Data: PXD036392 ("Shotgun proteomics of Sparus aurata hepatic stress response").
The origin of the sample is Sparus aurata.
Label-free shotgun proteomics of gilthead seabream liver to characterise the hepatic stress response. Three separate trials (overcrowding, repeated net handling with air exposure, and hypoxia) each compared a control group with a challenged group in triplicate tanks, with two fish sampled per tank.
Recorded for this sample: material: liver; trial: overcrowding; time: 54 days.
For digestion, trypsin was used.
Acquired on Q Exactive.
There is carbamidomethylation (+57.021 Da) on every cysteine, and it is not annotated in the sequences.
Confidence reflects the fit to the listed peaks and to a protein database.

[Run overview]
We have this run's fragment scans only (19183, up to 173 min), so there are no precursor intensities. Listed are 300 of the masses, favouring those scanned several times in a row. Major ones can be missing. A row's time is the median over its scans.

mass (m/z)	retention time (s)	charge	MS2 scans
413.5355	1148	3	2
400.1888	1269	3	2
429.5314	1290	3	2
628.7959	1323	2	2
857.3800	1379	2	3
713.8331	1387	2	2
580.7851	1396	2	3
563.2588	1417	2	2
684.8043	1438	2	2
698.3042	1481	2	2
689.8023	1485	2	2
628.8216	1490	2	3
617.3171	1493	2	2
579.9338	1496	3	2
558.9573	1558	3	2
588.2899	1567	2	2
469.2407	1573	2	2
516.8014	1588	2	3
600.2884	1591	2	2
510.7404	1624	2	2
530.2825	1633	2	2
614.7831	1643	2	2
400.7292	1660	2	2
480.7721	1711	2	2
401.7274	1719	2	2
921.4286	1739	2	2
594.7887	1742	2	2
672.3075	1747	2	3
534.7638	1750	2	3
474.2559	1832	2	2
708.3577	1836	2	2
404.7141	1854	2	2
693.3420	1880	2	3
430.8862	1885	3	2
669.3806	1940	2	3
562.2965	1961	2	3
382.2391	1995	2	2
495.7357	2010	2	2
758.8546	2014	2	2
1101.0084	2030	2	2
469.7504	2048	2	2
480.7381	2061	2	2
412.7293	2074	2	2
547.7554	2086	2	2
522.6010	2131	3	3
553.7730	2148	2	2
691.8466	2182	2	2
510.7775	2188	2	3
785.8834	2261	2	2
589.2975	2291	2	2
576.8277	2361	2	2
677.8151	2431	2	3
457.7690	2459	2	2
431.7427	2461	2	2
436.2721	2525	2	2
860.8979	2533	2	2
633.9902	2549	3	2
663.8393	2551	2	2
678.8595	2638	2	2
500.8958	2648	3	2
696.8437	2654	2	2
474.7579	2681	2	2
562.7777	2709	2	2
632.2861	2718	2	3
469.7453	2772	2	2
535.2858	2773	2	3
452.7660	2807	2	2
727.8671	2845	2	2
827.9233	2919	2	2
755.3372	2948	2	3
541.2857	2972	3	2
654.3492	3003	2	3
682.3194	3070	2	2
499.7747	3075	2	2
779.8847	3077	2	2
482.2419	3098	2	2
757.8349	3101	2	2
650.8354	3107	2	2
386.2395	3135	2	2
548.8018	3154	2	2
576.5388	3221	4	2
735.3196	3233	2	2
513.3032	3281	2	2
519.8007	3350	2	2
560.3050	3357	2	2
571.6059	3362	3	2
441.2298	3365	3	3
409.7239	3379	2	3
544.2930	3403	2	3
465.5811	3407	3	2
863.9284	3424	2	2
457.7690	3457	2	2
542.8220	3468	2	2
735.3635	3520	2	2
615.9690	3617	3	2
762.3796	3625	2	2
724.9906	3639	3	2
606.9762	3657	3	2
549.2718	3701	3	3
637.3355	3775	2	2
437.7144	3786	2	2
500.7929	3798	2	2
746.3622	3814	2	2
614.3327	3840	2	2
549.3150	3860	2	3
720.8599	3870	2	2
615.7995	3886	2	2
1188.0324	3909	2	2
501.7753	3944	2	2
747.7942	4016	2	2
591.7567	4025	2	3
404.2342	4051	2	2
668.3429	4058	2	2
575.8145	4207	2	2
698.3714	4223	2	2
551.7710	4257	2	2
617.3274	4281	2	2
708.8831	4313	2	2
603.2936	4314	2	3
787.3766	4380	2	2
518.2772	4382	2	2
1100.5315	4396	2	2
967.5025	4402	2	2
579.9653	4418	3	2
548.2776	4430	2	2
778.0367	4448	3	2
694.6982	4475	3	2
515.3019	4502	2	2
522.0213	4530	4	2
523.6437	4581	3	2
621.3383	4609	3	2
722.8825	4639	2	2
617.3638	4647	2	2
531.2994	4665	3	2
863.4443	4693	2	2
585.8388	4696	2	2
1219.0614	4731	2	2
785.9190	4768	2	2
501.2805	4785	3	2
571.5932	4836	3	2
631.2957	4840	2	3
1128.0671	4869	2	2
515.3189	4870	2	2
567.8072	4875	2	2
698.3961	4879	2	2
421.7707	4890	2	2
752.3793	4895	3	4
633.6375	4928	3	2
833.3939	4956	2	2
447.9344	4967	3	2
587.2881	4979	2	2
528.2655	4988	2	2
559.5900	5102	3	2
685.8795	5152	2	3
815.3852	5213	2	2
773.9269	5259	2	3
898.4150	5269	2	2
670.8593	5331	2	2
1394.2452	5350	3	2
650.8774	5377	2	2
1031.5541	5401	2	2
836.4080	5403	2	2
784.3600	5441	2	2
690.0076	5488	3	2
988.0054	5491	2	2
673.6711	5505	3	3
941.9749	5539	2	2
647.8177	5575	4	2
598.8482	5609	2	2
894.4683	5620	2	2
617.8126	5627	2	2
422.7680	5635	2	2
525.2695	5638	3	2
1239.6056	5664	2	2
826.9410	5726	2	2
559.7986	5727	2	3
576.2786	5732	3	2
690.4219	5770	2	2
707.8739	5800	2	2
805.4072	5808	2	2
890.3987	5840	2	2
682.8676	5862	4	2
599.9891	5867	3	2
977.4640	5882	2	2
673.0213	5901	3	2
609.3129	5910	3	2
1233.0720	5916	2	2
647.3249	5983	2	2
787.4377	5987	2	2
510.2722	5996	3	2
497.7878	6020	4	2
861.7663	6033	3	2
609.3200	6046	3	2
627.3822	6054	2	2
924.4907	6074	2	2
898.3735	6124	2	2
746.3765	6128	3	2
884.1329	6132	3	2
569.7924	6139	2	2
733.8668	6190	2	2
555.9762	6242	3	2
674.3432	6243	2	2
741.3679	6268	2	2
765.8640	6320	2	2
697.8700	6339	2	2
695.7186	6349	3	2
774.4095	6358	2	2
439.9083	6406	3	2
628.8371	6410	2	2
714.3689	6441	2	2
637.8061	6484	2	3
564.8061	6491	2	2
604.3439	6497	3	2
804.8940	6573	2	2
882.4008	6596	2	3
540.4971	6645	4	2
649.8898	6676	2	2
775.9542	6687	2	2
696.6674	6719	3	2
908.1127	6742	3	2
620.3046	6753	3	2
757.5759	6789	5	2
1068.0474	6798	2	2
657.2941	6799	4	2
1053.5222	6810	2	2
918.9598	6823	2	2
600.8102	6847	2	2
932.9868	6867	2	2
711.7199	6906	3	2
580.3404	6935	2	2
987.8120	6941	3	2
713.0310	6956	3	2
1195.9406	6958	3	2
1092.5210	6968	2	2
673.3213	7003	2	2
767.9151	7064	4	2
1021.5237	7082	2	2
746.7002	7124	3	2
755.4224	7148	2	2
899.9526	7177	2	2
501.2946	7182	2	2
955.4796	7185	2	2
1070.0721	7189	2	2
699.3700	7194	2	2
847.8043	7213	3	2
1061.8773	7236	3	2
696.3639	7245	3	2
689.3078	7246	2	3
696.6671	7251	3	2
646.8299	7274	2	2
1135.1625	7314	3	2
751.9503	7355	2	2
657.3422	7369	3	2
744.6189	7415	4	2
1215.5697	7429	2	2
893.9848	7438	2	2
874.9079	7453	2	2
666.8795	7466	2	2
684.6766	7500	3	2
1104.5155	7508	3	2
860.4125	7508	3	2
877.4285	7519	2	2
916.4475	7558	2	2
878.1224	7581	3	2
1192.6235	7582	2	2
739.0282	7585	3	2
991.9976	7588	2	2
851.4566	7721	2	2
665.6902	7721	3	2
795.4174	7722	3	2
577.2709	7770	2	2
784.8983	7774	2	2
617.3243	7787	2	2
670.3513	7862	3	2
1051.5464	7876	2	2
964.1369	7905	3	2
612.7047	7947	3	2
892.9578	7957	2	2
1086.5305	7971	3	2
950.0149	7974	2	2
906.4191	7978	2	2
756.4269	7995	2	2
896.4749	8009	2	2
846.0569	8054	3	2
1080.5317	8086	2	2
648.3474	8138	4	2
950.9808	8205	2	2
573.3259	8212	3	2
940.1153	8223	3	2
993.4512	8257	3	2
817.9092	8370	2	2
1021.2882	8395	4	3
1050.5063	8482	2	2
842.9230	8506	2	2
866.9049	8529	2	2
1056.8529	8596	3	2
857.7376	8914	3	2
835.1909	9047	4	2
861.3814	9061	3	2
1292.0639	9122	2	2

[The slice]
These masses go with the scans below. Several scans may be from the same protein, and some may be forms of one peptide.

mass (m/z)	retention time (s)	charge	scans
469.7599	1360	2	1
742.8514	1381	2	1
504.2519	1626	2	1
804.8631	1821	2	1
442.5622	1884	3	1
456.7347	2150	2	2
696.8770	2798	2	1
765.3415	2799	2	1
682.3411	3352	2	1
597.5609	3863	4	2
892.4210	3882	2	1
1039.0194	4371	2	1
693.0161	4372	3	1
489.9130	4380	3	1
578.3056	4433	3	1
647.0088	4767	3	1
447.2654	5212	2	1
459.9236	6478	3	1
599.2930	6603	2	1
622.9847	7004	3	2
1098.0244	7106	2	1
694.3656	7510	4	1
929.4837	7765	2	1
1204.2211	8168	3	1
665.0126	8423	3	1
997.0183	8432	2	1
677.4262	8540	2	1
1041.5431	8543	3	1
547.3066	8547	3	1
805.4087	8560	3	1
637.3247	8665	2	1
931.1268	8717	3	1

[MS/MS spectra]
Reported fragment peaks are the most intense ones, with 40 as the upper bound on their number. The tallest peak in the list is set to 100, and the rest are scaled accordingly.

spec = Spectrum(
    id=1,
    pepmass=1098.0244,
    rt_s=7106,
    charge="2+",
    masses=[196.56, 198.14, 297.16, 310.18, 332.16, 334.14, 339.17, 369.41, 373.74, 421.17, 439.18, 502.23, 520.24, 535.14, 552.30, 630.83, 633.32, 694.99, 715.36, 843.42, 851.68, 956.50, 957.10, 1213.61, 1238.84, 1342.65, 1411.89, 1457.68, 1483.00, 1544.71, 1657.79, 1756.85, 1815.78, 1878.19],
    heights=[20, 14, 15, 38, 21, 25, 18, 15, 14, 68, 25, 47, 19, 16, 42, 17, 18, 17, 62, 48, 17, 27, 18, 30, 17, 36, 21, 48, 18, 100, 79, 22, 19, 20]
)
Top hit: TSYSVLSDEEQIQYEIYK (almost certain, 99%)
Source protein: Cathepsin B (CTSB, A0A671UWB0)
Peak labels:
310.18  y2
334.14  b3-H2O
421.17  b4-H2O
439.18  b4
520.24  b5-H2O
552.30  y4
633.32  b6-H2O
715.36  y5
843.42  y6
956.50  y7
1213.61  y9
1342.65  y10
1457.68  y11
1544.71  y12
1657.79  y13
1756.85  y14

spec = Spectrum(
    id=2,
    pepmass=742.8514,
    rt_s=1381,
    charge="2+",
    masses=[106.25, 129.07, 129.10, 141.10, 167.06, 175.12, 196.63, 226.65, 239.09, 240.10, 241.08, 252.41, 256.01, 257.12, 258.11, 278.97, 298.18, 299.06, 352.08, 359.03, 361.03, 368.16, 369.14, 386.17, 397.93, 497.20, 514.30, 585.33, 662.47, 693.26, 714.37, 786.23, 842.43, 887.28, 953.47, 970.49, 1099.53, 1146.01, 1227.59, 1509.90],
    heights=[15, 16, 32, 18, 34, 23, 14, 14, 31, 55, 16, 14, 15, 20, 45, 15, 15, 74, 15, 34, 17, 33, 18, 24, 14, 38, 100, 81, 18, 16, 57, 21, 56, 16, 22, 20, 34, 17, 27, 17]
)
Top hit: EQQEQQEAPIER (almost certain, 99%)
Source protein: Rab GTPase-activating protein 1 (RABGAP1, A0A671XC48)
Peak labels:
175.12  y1
240.10  b2-H2O
241.08  b2-NH3
257.12  int(QQ)
258.11  b2
368.16  b3-H2O
369.14  b3-NH3
386.17  b3
497.20  b4-H2O
514.30  y4
585.33  y5
714.37  y6
842.43  y7
953.47  y8-NH3
970.49  y8
1099.53  y9
1227.59  y10

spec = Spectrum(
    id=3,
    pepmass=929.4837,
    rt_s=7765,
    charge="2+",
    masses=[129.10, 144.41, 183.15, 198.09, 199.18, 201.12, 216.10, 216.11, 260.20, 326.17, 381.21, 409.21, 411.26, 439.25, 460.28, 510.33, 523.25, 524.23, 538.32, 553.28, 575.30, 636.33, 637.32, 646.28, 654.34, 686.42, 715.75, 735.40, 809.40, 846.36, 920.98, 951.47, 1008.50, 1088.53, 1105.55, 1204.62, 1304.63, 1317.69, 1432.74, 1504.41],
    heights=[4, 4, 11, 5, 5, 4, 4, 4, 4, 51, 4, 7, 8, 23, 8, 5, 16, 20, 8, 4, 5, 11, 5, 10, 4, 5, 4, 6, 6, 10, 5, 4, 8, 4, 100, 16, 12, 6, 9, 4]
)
Top hit: QSPIDIVPGAASFDAELK (almost certain, 99%)
Source protein: Carbonic anhydrase (LOC115570135, A0A671WE83)
Peak labels:
129.10  y1-H2O
198.09  b2-H2O
216.10  b2
260.20  y2
326.17  int(PID)
409.21  b4-NH3
439.25  int(PIDI)
460.28  y4
523.25  b5-H2O
524.23  b5-NH3
538.32  int(PIDIV)
553.28  y11 2+
575.30  y5
636.33  b6-H2O
637.32  b6-NH3
654.34  b6
735.40  b7-H2O
809.40  y7
920.98  parent-NH3 2+
951.47  y9
1008.50  y10
1088.53  y11-NH3
1105.55  y11
1204.62  y12
1317.69  y13
1432.74  y14

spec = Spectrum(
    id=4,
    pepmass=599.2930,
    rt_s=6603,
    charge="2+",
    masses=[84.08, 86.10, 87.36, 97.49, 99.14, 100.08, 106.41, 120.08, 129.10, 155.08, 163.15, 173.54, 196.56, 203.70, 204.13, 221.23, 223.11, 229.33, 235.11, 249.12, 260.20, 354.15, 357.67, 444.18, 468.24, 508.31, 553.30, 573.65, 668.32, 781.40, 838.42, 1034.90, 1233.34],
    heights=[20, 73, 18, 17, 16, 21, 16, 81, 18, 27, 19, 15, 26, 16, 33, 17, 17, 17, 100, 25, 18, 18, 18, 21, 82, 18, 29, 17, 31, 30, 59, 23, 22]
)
Top hit: DFPGIDTFTGK (almost certain, 99%)
Source protein: a variant or close relative of Flavin-containing monooxygenase (LOC115592073, A0A671V0K1)
Peak labels:
84.08  imm. K-NH3
86.10  imm. L/I
120.08  imm. F
129.10  y1-H2O
155.08  int(PG)
204.13  y2
235.11  a2
249.12  int(TF)
468.24  y9 2+
553.30  y5
668.32  y6
781.40  y7
838.42  y8

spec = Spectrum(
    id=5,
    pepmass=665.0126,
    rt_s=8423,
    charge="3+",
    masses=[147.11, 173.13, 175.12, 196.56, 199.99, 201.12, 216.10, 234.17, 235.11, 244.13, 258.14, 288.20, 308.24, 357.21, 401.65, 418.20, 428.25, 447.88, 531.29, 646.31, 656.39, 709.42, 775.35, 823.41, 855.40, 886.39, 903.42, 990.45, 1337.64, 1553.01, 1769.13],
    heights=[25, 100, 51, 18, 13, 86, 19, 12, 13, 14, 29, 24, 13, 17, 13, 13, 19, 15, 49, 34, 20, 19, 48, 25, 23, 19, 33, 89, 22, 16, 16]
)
Top hit: TVVSGLVAYISQEDLQDR (almost certain, 99%)
Source protein: Tyrosine--tRNA ligase (YARS1, A0A671U9T9)
Peak labels:
173.13  a2
175.12  y1
201.12  b2
216.10  int(SQ)
235.11  int(AY)
244.13  int(VSG)
258.14  int(SGL)
357.21  int(VSGL)
418.20  y3
531.29  y4
646.31  y5
656.39  b7
709.42  b8-H2O
775.35  y6
886.39  y7-NH3
903.42  y7
990.45  y8
1337.64  y11

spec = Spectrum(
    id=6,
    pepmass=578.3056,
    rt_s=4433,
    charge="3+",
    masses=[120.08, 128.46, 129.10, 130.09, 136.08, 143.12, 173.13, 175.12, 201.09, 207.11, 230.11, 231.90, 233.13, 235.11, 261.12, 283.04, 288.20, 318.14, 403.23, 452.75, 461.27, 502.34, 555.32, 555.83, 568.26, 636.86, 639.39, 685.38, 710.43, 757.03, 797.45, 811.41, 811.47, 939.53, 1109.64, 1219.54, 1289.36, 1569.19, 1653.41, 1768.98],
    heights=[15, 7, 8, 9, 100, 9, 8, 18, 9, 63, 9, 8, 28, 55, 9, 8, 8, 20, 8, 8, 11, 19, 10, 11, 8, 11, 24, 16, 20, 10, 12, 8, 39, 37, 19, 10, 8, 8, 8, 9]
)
Top hit: YAEPYGIQTAHTLIR (almost certain, 99%)
Source protein: Alpha-aminoadipic semialdehyde synthase, mitochondrial (AASS, A0A671V066)
Peak labels:
136.08  imm. Y
175.12  y1
201.09  int(AE)
207.11  a2
230.11  int(QT)
233.13  int(PY-CO)
235.11  b2
261.12  int(PY)
288.20  y2
318.14  int(PYG)
461.27  y8-H2O 2+
502.34  y4
555.32  y10 2+
555.83  y10 2+ isotope
636.86  y11 2+
639.39  y5
685.38  y12 2+
710.43  y6
811.47  y7
939.53  y8
1109.64  y10

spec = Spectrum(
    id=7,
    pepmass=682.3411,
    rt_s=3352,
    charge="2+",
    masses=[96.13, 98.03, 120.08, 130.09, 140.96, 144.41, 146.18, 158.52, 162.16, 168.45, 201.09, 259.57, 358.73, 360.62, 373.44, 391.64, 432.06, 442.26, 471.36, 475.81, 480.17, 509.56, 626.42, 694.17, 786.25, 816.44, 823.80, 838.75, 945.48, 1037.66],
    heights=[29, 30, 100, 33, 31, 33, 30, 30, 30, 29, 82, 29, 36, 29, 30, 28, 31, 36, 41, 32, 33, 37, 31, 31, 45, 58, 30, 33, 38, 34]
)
Top hit: EAAFEPATDTAIK (highly likely, 90%)
Source protein: Cadherin related family member 1 (CDHR1, A0A671XZ56)
Peak labels:
120.08  imm. F
130.09  y1-NH3
201.09  b2
816.44  y8
945.48  y9

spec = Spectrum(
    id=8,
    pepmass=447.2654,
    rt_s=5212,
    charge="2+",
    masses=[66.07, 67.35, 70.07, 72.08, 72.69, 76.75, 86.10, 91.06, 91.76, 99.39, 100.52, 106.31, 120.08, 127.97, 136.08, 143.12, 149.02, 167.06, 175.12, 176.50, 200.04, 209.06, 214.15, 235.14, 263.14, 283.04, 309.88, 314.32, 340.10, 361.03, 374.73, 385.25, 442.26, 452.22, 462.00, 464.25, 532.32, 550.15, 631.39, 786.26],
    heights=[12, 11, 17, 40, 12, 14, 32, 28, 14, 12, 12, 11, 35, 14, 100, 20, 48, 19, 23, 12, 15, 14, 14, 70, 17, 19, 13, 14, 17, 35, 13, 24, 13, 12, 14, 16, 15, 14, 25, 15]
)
Top hit: YVVFPLR (almost certain, 98%)
Source protein: Tyrosine--tRNA ligase (YARS1, A0A671U9T9)
Peak labels:
70.07  imm. P
72.08  imm. V
86.10  imm. L/I
120.08  imm. F
136.08  imm. Y
175.12  y1
235.14  a2
263.14  b2
385.25  y3
532.32  y4
631.39  y5

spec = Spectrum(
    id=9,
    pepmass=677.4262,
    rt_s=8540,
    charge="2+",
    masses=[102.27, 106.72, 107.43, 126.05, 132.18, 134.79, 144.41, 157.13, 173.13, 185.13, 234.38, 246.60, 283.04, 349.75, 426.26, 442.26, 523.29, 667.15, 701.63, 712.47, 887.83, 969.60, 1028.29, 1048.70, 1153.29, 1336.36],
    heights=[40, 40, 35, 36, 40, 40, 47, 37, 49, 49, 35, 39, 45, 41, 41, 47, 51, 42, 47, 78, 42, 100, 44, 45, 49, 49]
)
Top hit: ALSLGSLTIPLIR (highly likely, 90%)
Source protein: Extended synaptotagmin 1 (ESYT1, A0A671VN36)
Peak labels:
157.13  a2
185.13  b2
712.47  y6
969.60  y9

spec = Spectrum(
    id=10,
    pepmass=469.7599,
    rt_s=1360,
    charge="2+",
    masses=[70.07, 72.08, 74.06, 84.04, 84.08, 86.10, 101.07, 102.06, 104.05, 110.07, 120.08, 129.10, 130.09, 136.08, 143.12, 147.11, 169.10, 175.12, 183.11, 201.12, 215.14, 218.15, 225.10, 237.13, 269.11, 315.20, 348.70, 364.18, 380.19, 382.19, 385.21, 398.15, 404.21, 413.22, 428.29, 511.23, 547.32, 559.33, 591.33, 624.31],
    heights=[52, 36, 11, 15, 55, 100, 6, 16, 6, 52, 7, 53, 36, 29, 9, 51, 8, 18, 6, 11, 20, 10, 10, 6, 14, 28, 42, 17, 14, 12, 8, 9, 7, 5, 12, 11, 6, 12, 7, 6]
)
Top hit: IEHMLPAK (almost certain, 99%)
Source protein: Mitochondrial pyruvate carrier (MPC2, A0A671V4Z2)
Peak labels:
70.07  imm. P
84.04  imm. E-H2O
84.08  imm. K-NH3
86.10  imm. L/I
102.06  imm. E
104.05  imm. M
110.07  imm. H
129.10  y1-H2O
130.09  y1-NH3
147.11  y1
169.10  int(PA)
201.12  y2-NH3
215.14  a2
218.15  y2
269.11  int(HM)
315.20  y3
348.70  y6 2+
380.19  b3
382.19  int(HML)
398.15  int(EHM)
404.21  y7-H2O 2+
413.22  y7 2+
428.29  y4
511.23  b4
559.33  y5
624.31  b5

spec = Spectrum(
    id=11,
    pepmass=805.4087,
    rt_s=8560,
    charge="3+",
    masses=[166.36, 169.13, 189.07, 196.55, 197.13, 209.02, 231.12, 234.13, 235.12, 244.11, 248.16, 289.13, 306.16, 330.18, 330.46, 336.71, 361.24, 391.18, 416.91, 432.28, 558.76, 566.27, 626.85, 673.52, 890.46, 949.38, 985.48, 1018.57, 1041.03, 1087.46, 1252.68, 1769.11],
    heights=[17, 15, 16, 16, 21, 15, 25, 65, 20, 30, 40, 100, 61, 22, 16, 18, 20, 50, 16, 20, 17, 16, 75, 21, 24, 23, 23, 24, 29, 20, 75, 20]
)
Top hit: WFGMLSDEPVPHADSVLTALTK (highly likely, 90%)
Source protein: Alpha-aminoadipic semialdehyde synthase, mitochondrial (AASS, A0A671V066)
Peak labels:
169.13  int(PV-CO)
189.07  int(GM)
197.13  int(PV)
235.12  int(PH)
248.16  y2
306.16  a2
361.24  y3
391.18  b3
432.28  y4
626.85  y12 2+
890.46  y17 2+
1018.57  y10
1041.03  y20 2+
1252.68  y12

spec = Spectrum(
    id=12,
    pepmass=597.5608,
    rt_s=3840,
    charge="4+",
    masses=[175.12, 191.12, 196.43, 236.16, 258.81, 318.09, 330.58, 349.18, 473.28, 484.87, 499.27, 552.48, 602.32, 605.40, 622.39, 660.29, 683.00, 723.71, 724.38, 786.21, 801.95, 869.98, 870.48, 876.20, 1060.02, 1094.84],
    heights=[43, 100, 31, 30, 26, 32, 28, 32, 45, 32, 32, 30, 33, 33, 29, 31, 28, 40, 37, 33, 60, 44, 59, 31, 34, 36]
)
Top hit: AFDSDIHTLRPHPGQIEVAQR (highly likely, 90%)
Source protein: Histidine ammonia-lyase (HAL, A0A671U271)
Peak labels:
175.12  y1
191.12  a2
318.09  int(DSD)
473.28  y4
499.27  y9 2+
602.32  y5
723.71  y19 3+
869.98  y15 2+
870.48  y15 2+ isotope

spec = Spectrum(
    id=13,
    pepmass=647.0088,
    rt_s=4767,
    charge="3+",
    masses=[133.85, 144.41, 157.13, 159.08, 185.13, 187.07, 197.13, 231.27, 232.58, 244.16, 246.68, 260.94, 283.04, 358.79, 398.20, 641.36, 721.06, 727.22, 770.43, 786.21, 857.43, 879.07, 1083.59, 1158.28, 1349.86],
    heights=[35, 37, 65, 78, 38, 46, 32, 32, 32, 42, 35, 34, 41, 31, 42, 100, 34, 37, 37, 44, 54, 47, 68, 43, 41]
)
Top hit: DAGQGQLSVLITDPDGKPK (highly likely, 90%)
Source protein: Filamin B (FLNB, A0A671XU40)
Peak labels:
159.08  a2
187.07  b2
244.16  y2
398.20  int(PDGK)
641.36  y6
857.43  y8
1083.59  y10

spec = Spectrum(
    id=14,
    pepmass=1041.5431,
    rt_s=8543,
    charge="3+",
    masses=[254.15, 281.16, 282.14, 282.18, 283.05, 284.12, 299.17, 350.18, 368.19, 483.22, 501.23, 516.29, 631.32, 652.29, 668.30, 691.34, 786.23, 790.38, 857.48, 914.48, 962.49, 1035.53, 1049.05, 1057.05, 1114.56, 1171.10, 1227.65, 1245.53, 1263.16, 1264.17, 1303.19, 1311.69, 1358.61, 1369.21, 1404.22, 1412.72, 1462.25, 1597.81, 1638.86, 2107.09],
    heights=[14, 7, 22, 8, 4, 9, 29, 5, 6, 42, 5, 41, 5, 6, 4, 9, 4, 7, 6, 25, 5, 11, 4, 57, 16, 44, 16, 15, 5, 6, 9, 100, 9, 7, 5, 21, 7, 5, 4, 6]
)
Top hit: QAVSDPAILDGLDLTEEERNVLIDNINR (highly likely, 90%)
Source protein: Eukaryotic translation initiation factor 2 subunit 1 (EIF2S1, A0A671U9T7)
Peak labels:
281.16  b3-H2O
282.14  b3-NH3
282.18  int(PAI)
284.12  int(DPA)
299.17  b3
368.19  b4-H2O
483.22  b5-H2O
501.23  b5
516.29  y4
631.32  y5
652.29  b7-NH3
857.48  y7
914.48  y15 2+
1035.53  parent-H2O 3+
1057.05  y18 2+
1114.56  y19 2+
1171.10  y20 2+
1227.65  y21 2+
1263.16  y22 2+
1303.19  y23-NH3 2+
1311.69  y23 2+
1369.21  y24 2+
1412.72  y25 2+
1462.25  y26 2+

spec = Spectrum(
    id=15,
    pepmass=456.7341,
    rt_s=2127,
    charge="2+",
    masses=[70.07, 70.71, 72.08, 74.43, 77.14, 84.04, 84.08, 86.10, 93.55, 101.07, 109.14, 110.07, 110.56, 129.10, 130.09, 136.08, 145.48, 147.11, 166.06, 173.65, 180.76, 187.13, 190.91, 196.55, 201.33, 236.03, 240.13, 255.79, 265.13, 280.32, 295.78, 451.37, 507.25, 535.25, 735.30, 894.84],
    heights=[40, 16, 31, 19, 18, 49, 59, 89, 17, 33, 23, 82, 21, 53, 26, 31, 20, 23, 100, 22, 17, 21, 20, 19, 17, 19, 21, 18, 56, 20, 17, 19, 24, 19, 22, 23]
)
Top hit: no peptide assigned

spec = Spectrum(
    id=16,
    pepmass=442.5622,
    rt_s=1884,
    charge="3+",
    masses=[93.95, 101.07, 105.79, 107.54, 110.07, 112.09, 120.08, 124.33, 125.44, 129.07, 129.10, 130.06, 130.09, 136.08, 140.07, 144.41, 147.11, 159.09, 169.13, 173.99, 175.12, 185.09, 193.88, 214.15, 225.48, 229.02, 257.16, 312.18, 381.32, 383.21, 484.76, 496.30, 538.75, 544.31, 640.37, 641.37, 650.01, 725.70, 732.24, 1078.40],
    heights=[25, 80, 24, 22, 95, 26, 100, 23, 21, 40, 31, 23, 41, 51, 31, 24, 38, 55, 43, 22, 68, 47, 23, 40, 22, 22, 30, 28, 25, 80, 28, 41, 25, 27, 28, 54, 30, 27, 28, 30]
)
Top hit: QTQTGWQLAHR (almost certain, 99%)
Source protein: Copine-3 (CPNE3, A0A671Z1F3)
Peak labels:
101.07  a1
110.07  imm. H
112.09  imm. R-NH3
159.09  imm. W
175.12  y1
312.18  y2
383.21  y3
484.76  y8 2+
496.30  y4

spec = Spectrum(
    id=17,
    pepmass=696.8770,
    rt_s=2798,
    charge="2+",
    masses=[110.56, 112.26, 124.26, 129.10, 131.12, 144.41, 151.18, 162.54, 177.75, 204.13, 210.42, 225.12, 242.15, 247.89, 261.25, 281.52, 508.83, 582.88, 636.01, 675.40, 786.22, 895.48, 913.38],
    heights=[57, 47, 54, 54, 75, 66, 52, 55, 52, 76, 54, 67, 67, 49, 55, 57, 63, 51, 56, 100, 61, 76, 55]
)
Top hit: LQQQGYTTGLVGK (highly likely, 90%)
Source protein: Arylsulfatase D (ARSD, A0A671Z4E4)
Peak labels:
129.10  y1-H2O
204.13  y2
225.12  b2-NH3
242.15  b2
675.40  y7
895.48  y9

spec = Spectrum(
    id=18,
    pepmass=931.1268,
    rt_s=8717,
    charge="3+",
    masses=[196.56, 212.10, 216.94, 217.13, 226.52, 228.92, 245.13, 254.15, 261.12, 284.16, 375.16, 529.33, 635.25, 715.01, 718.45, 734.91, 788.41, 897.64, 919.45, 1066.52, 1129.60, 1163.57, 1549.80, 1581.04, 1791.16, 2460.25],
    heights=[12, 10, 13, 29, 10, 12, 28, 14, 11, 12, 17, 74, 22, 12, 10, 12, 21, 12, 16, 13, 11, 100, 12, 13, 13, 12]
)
Top hit: GTLFFSNEIQQYTVPFMGSDPSVVK (about even, 60%)
Source protein: Saccharopine dehydrogenase-like oxidoreductase (SCCPDH, A0A671UW85), if the peptide is right
Peak labels:
217.13  int(PF-CO)
245.13  int(PF)
254.15  b3-H2O
284.16  int(PSV)
529.33  y5
635.25  int(PFMGSD)
788.41  y8
919.45  y9
1066.52  y10
1163.57  y11

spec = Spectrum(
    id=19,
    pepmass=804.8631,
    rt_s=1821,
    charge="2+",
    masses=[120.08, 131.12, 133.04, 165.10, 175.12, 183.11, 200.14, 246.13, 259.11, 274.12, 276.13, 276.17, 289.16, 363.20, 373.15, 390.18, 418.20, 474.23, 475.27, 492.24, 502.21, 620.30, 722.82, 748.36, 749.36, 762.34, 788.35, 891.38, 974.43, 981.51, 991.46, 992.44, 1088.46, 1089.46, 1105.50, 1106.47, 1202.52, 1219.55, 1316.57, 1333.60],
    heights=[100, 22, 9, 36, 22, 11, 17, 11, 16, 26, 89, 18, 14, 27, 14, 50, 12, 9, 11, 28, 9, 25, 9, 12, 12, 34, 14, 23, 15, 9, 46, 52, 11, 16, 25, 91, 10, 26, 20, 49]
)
Top hit: FQNINTENTEENR (almost certain, 99%)
Source protein: Fructose-bisphosphate aldolase (ALDOA, A0A671VEZ0)
Peak labels:
120.08  imm. F
175.12  y1
259.11  b2-NH3
276.13  b2
289.16  y2
373.15  b3-NH3
390.18  b3
418.20  y3
722.82  y12-NH3 2+
762.34  y6
891.38  y7
1088.46  y9-H2O
1106.47  y9
1219.55  y10
1316.57  y11-NH3
1333.60  y11

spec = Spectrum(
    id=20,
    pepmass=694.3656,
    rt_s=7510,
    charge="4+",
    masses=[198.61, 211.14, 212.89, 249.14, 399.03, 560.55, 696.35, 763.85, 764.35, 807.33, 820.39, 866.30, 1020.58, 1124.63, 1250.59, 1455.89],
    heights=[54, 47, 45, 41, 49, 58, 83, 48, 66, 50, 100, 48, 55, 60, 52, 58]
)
Top hit: not identified

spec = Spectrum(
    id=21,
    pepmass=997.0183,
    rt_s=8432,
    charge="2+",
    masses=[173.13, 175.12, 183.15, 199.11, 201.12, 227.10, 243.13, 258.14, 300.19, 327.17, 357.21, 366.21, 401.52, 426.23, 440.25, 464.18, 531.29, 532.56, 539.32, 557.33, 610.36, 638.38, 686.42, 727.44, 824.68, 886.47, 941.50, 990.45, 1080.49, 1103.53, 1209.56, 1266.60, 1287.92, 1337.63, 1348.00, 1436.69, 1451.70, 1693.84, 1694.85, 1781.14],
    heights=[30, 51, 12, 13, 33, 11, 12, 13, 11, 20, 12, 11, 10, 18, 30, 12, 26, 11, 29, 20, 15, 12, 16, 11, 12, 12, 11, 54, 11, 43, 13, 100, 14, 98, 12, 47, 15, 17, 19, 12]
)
The same neutral mass as scan 5, in a different charge state and at about the same time. Shared peaks include scan 5's b2, y1, y4, y8 and y11.
Top hit: TVVSGLVAYISQEDLQDR (almost certain, 98%)
Source protein: Tyrosine--tRNA ligase (YARS1, A0A671U9T9)
Peak labels:
173.13  a2
175.12  y1
201.12  b2
258.14  int(SGL)
300.19  b3
357.21  int(VSGL)
426.23  b5-H2O
531.29  y4
539.32  b6-H2O
557.33  b6
638.38  b7-H2O
727.44  b8
990.45  y8
1103.53  y9
1266.60  y10
1337.63  y11
1436.69  y12
1693.84  y15
1694.85  y15 isotope

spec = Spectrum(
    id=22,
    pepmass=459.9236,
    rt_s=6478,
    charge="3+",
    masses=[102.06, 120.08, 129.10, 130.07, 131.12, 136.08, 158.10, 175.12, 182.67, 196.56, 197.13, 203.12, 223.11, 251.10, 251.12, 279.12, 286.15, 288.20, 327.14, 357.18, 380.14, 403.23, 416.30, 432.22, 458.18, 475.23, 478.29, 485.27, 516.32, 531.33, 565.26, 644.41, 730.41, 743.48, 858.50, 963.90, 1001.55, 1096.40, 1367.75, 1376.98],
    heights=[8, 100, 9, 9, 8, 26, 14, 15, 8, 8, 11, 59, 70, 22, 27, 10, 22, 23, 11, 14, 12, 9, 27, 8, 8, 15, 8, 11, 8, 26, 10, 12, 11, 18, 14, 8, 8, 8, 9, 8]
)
Top hit: FMLQDVIDLRK (almost certain, 99%)
Source protein: Eukaryotic translation initiation factor 4 gamma, 1a (EIF4G1, A0A671UT41)
Peak labels:
120.08  imm. F
129.10  y1-H2O
251.12  a2
279.12  b2
357.18  int(LQD)
416.30  y3
485.27  y8-NH3 2+
531.33  y4
644.41  y5
743.48  y6
858.50  y7

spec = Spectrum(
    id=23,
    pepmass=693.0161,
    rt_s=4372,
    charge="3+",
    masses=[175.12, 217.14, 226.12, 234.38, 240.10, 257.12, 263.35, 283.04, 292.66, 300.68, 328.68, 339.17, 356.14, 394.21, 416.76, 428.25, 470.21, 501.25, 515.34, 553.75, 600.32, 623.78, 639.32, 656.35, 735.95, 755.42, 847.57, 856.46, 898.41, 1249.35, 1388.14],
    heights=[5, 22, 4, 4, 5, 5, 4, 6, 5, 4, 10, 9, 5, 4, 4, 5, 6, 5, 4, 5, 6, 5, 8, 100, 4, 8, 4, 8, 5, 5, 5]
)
Top hit: MIQQVMVYNNTVPQQQR (highly likely, 90%)
Source protein: Ketohexokinase (KHK, A0A671UQB6)
Peak labels:
175.12  y1
217.14  a2
226.12  int(PQ)
257.12  int(QQ)
328.68  y5 2+
501.25  b4
600.32  b5
639.32  y5-NH3
656.35  y5
755.42  y6
856.46  y7

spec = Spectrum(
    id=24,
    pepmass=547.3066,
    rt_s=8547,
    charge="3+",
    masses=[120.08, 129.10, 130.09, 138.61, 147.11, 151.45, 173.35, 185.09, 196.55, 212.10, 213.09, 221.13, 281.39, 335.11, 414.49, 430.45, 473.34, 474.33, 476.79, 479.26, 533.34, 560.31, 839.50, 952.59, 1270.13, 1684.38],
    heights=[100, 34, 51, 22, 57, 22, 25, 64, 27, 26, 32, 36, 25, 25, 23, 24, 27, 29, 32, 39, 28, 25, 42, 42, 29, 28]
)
Top hit: DPNTFLIDHLLTLK (highly likely, 90%)
Source protein: Eukaryotic translation initiation factor 3 subunit M (EIF3M, A0A671VKU3)
Peak labels:
120.08  imm. F
129.10  y1-H2O
130.09  y1-NH3
147.11  y1
185.09  a2
212.10  int(PN)
213.09  b2
474.33  y4
476.79  y8 2+
479.26  int(LIDH)
533.34  y9 2+
839.50  y7
952.59  y8

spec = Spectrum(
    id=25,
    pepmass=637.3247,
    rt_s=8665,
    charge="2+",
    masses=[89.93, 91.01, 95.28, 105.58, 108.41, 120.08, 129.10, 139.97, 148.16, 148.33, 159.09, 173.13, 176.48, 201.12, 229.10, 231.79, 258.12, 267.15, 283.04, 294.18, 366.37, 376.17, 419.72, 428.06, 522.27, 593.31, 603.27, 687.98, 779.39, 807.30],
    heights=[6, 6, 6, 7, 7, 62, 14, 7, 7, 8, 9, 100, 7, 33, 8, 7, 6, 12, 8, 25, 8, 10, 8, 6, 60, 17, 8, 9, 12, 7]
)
Top hit: TVFFWAPMFK (almost certain, 99%)
Source protein: Mitochondrial pyruvate carrier (MPC2, A0A671V4Z2)
Peak labels:
120.08  imm. F
129.10  y1-H2O
159.09  imm. W
173.13  a2
201.12  b2
229.10  int(PM)
258.12  int(WA)
294.18  y2
376.17  int(PMF)
522.27  y4
593.31  y5
779.39  y6

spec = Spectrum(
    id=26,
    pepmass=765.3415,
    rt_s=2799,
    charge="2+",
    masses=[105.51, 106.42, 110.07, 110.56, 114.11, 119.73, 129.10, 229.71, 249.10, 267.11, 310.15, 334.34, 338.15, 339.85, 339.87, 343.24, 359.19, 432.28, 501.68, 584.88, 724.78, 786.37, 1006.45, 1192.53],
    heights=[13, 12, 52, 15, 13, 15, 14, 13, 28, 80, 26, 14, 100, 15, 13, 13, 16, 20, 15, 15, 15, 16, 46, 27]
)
Top hit: (+42.01)-SHAWGYAANNGPDK (highly likely, 90%)
Source protein: Carbonic anhydrase (LOC115570135, A0A671WE83)
Peak labels:
110.07  imm. H
129.10  y1-H2O
249.10  b2-H2O
267.11  b2
310.15  a3
338.15  b3
359.19  y3
786.37  y8
1006.45  y10
1192.53  y11

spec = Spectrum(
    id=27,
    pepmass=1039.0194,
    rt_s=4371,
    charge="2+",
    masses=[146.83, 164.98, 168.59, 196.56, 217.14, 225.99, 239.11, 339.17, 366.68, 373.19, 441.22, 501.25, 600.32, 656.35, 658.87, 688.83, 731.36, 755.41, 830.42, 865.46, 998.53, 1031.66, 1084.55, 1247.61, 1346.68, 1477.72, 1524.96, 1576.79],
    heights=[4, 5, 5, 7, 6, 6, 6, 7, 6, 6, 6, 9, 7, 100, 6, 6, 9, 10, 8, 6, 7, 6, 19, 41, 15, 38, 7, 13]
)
The same neutral mass as scan 23, in a different charge state and at about the same time. The peaks in common include that scan's b4, b5, y5 and y6.
Top hit: MIQQVMVYNNTVPQQQR (almost certain, 99%)
Source protein: Ketohexokinase (KHK, A0A671UQB6)
Peak labels:
217.14  a2
373.19  b3
501.25  b4
600.32  b5
656.35  y5
731.36  b6
755.41  y6
830.42  b7
1084.55  y9
1247.61  y10
1346.68  y11
1477.72  y12
1576.79  y13

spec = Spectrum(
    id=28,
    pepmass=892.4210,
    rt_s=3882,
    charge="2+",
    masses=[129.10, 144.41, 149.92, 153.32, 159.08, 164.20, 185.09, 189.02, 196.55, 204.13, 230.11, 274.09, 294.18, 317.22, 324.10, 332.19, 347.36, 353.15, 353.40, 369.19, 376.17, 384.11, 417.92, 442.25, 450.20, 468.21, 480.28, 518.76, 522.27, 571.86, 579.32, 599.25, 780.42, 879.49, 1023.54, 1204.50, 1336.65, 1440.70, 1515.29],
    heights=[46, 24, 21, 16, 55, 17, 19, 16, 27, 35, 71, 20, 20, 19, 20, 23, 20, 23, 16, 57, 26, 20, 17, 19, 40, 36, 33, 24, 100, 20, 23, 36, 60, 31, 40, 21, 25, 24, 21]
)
Top hit: none found
A peptide near this m/z would explain some peaks: SAALSSQDGSVGGSVYLGK (2+, m/z 891.95): b2 159.08, y2 204.13, b3 230.11, y3 317.22, y4 480.28, y8 780.42, y9 879.49, y11 1023.54, y15 1440.70

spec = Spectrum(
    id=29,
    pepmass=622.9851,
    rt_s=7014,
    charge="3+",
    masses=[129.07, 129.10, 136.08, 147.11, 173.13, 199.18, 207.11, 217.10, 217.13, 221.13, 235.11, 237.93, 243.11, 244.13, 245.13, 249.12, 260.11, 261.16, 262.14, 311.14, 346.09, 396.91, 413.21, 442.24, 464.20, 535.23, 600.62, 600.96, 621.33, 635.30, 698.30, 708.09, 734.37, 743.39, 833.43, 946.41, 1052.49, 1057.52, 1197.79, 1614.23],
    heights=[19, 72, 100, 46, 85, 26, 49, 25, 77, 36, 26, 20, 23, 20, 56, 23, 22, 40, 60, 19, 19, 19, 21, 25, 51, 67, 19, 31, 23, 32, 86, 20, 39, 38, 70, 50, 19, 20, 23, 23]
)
Top hit: FSFPFLASHVVSASENK (almost certain, 99%)
Source protein: Flavin-containing monooxygenase (LOC115592073, A0A671V0K1)
Peak labels:
129.10  y1-H2O
147.11  y1
207.11  a2
217.10  b2-H2O
235.11  b2
244.13  y2-NH3
261.16  y2
621.33  y12 2+
635.30  y6
734.37  y7
743.39  y14 2+
833.43  y8
1057.52  y10

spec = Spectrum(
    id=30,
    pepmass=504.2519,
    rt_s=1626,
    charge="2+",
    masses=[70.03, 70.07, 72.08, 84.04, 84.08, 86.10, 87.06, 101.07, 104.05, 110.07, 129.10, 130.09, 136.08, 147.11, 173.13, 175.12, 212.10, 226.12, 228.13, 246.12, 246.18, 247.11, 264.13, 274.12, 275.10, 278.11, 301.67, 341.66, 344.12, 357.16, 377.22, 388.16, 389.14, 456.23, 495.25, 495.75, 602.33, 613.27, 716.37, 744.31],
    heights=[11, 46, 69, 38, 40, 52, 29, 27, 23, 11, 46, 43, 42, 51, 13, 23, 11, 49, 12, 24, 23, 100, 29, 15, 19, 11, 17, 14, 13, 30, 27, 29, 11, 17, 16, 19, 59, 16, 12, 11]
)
Top hit: QYNPQMVK (almost certain, 99%)
Source protein: Hypoxanthine phosphoribosyltransferase (HPRT1, A0A671X0N9)
Peak labels:
70.07  imm. P
72.08  imm. V
84.04  imm. Q-NH3
84.08  imm. K-NH3
87.06  imm. N
101.07  a1
104.05  imm. M
129.10  y1-H2O
130.09  y1-NH3
136.08  imm. Y
147.11  y1
212.10  int(NP)
226.12  int(PQ)
246.18  y2
264.13  a2
274.12  b2-H2O
275.10  b2-NH3
278.11  int(YN)
301.67  y5 2+
357.16  int(PQM)
377.22  y3
388.16  b3-H2O
389.14  b3-NH3
456.23  int(PQMV)
495.25  parent-H2O 2+
495.75  parent-H2O 2+ isotope
602.33  y5
613.27  b5-H2O
716.37  y6
744.31  b6-H2O

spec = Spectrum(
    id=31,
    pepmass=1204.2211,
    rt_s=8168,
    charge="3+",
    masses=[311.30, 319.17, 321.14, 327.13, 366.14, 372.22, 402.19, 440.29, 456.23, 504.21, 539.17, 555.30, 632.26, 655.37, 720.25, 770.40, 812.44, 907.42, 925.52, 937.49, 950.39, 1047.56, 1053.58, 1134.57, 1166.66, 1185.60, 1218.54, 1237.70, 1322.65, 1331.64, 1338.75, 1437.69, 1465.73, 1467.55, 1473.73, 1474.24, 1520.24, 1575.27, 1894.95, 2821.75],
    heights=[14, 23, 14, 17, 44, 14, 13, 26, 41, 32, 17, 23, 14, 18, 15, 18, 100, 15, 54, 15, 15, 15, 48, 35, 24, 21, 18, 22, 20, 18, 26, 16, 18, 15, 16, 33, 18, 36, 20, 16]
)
Top hit: DNADGTYNVEYTPFEN(+0.98)GVHNVQVLYDNTPVPK (more likely than not, 80%)
Source protein: Filamin B (FLNB, A0A671XU40), if the peptide is right
Peak labels:
440.29  y4
655.37  y6
720.25  b7-NH3
770.40  y7
812.44  y14 2+
950.39  b9
1134.57  y20 2+
1322.65  y23-NH3 2+
1437.69  y25 2+
1894.95  y17

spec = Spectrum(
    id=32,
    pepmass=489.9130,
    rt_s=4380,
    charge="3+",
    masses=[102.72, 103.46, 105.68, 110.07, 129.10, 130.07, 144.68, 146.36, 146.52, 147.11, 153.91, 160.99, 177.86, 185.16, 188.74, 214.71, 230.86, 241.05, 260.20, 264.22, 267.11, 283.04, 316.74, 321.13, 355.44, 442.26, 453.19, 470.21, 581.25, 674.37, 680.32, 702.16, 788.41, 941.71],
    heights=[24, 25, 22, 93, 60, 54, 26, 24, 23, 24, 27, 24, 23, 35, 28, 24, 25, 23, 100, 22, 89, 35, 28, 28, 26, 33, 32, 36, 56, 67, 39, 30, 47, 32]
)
Top hit: HEWQVNGLEDLK (almost certain, 99%)
Source protein: Cofilin 1 (CFL1, A0A671TTS1)
Peak labels:
110.07  imm. H
129.10  y1-H2O
147.11  y1
260.20  y2
267.11  b2
453.19  b3
581.25  b4
674.37  y6
680.32  b5
788.41  y7

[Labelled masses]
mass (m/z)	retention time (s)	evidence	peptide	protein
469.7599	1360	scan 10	IEHMLPAK	MPC2
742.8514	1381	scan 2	EQQEQQEAPIER	RABGAP1
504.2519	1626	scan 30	QYNPQMVK	HPRT1
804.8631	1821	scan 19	FQNINTENTEENR	ALDOA
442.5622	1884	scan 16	QTQTGWQLAHR	CPNE3
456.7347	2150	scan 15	not assigned	-
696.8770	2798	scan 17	LQQQGYTTGLVGK	ARSD
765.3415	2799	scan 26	(+42.01)-SHAWGYAANNGPDK	Carbonic anhydrase (A0A671WE83)
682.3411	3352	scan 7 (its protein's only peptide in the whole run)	EAAFEPATDTAIK	CDHR1 (rests on one peptide)
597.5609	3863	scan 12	AFDSDIHTLRPHPGQIEVAQR	HAL
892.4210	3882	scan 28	not assigned	-
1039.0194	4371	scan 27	MIQQVMVYNNTVPQQQR	KHK
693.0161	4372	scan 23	MIQQVMVYNNTVPQQQR	KHK
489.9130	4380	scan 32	HEWQVNGLEDLK	CFL1
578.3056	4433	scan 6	YAEPYGIQTAHTLIR	AASS
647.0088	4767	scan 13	DAGQGQLSVLITDPDGKPK	FLNB
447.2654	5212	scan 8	YVVFPLR	YARS1
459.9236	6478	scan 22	FMLQDVIDLRK	EIF4G1
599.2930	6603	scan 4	DFPGIDTFTGK	a variant or close relative of Flavin-containing monooxygenase (A0A671V0K1)
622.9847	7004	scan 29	FSFPFLASHVVSASENK	Flavin-containing monooxygenase (A0A671V0K1)
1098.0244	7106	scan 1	TSYSVLSDEEQIQYEIYK	CTSB
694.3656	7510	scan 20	not assigned	-
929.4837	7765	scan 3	QSPIDIVPGAASFDAELK	Carbonic anhydrase (A0A671WE83)
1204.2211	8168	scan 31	DNADGTYNVEYTPFEN(+0.98)GVHNVQVLYDNTPVPK (uncertain)	FLNB, if the peptide is right
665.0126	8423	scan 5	TVVSGLVAYISQEDLQDR	YARS1
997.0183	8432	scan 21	TVVSGLVAYISQEDLQDR	YARS1
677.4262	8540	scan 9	ALSLGSLTIPLIR	ESYT1
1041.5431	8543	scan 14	QAVSDPAILDGLDLTEEERNVLIDNINR	EIF2S1
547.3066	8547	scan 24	DPNTFLIDHLLTLK	EIF3M
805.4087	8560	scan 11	WFGMLSDEPVPHADSVLTALTK	AASS
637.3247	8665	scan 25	TVFFWAPMFK	MPC2
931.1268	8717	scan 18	GTLFFSNEIQQYTVPFMGSDPSVVK (uncertain)	SCCPDH, if the peptide is right

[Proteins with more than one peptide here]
- Scans 3 and 26: 2 peptides of Carbonic anhydrase (LOC115570135, A0A671WE83). These scans cover residues 3-16 and 29-46 of its 261 residues.
- Scans 4 and 29: 2 peptides of Flavin-containing monooxygenase (LOC115592073, A0A671V0K1) or of its close relatives.
- Scans 5, 8 and 21: 2 peptides of Tyrosine--tRNA ligase (YARS1, A0A671U9T9). These scans cover residues 266-272 and 406-423 of its 533 residues.
- Scans 6 and 11: 2 peptides of Alpha-aminoadipic semialdehyde synthase, mitochondrial (AASS, A0A671V066). These scans cover residues 712-726 and 803-824 of its 930 residues.
- Scans 10 and 25: 2 peptides of Mitochondrial pyruvate carrier (MPC2, A0A671V4Z2). These scans cover residues 15-22 and 35-44 of its 122 residues.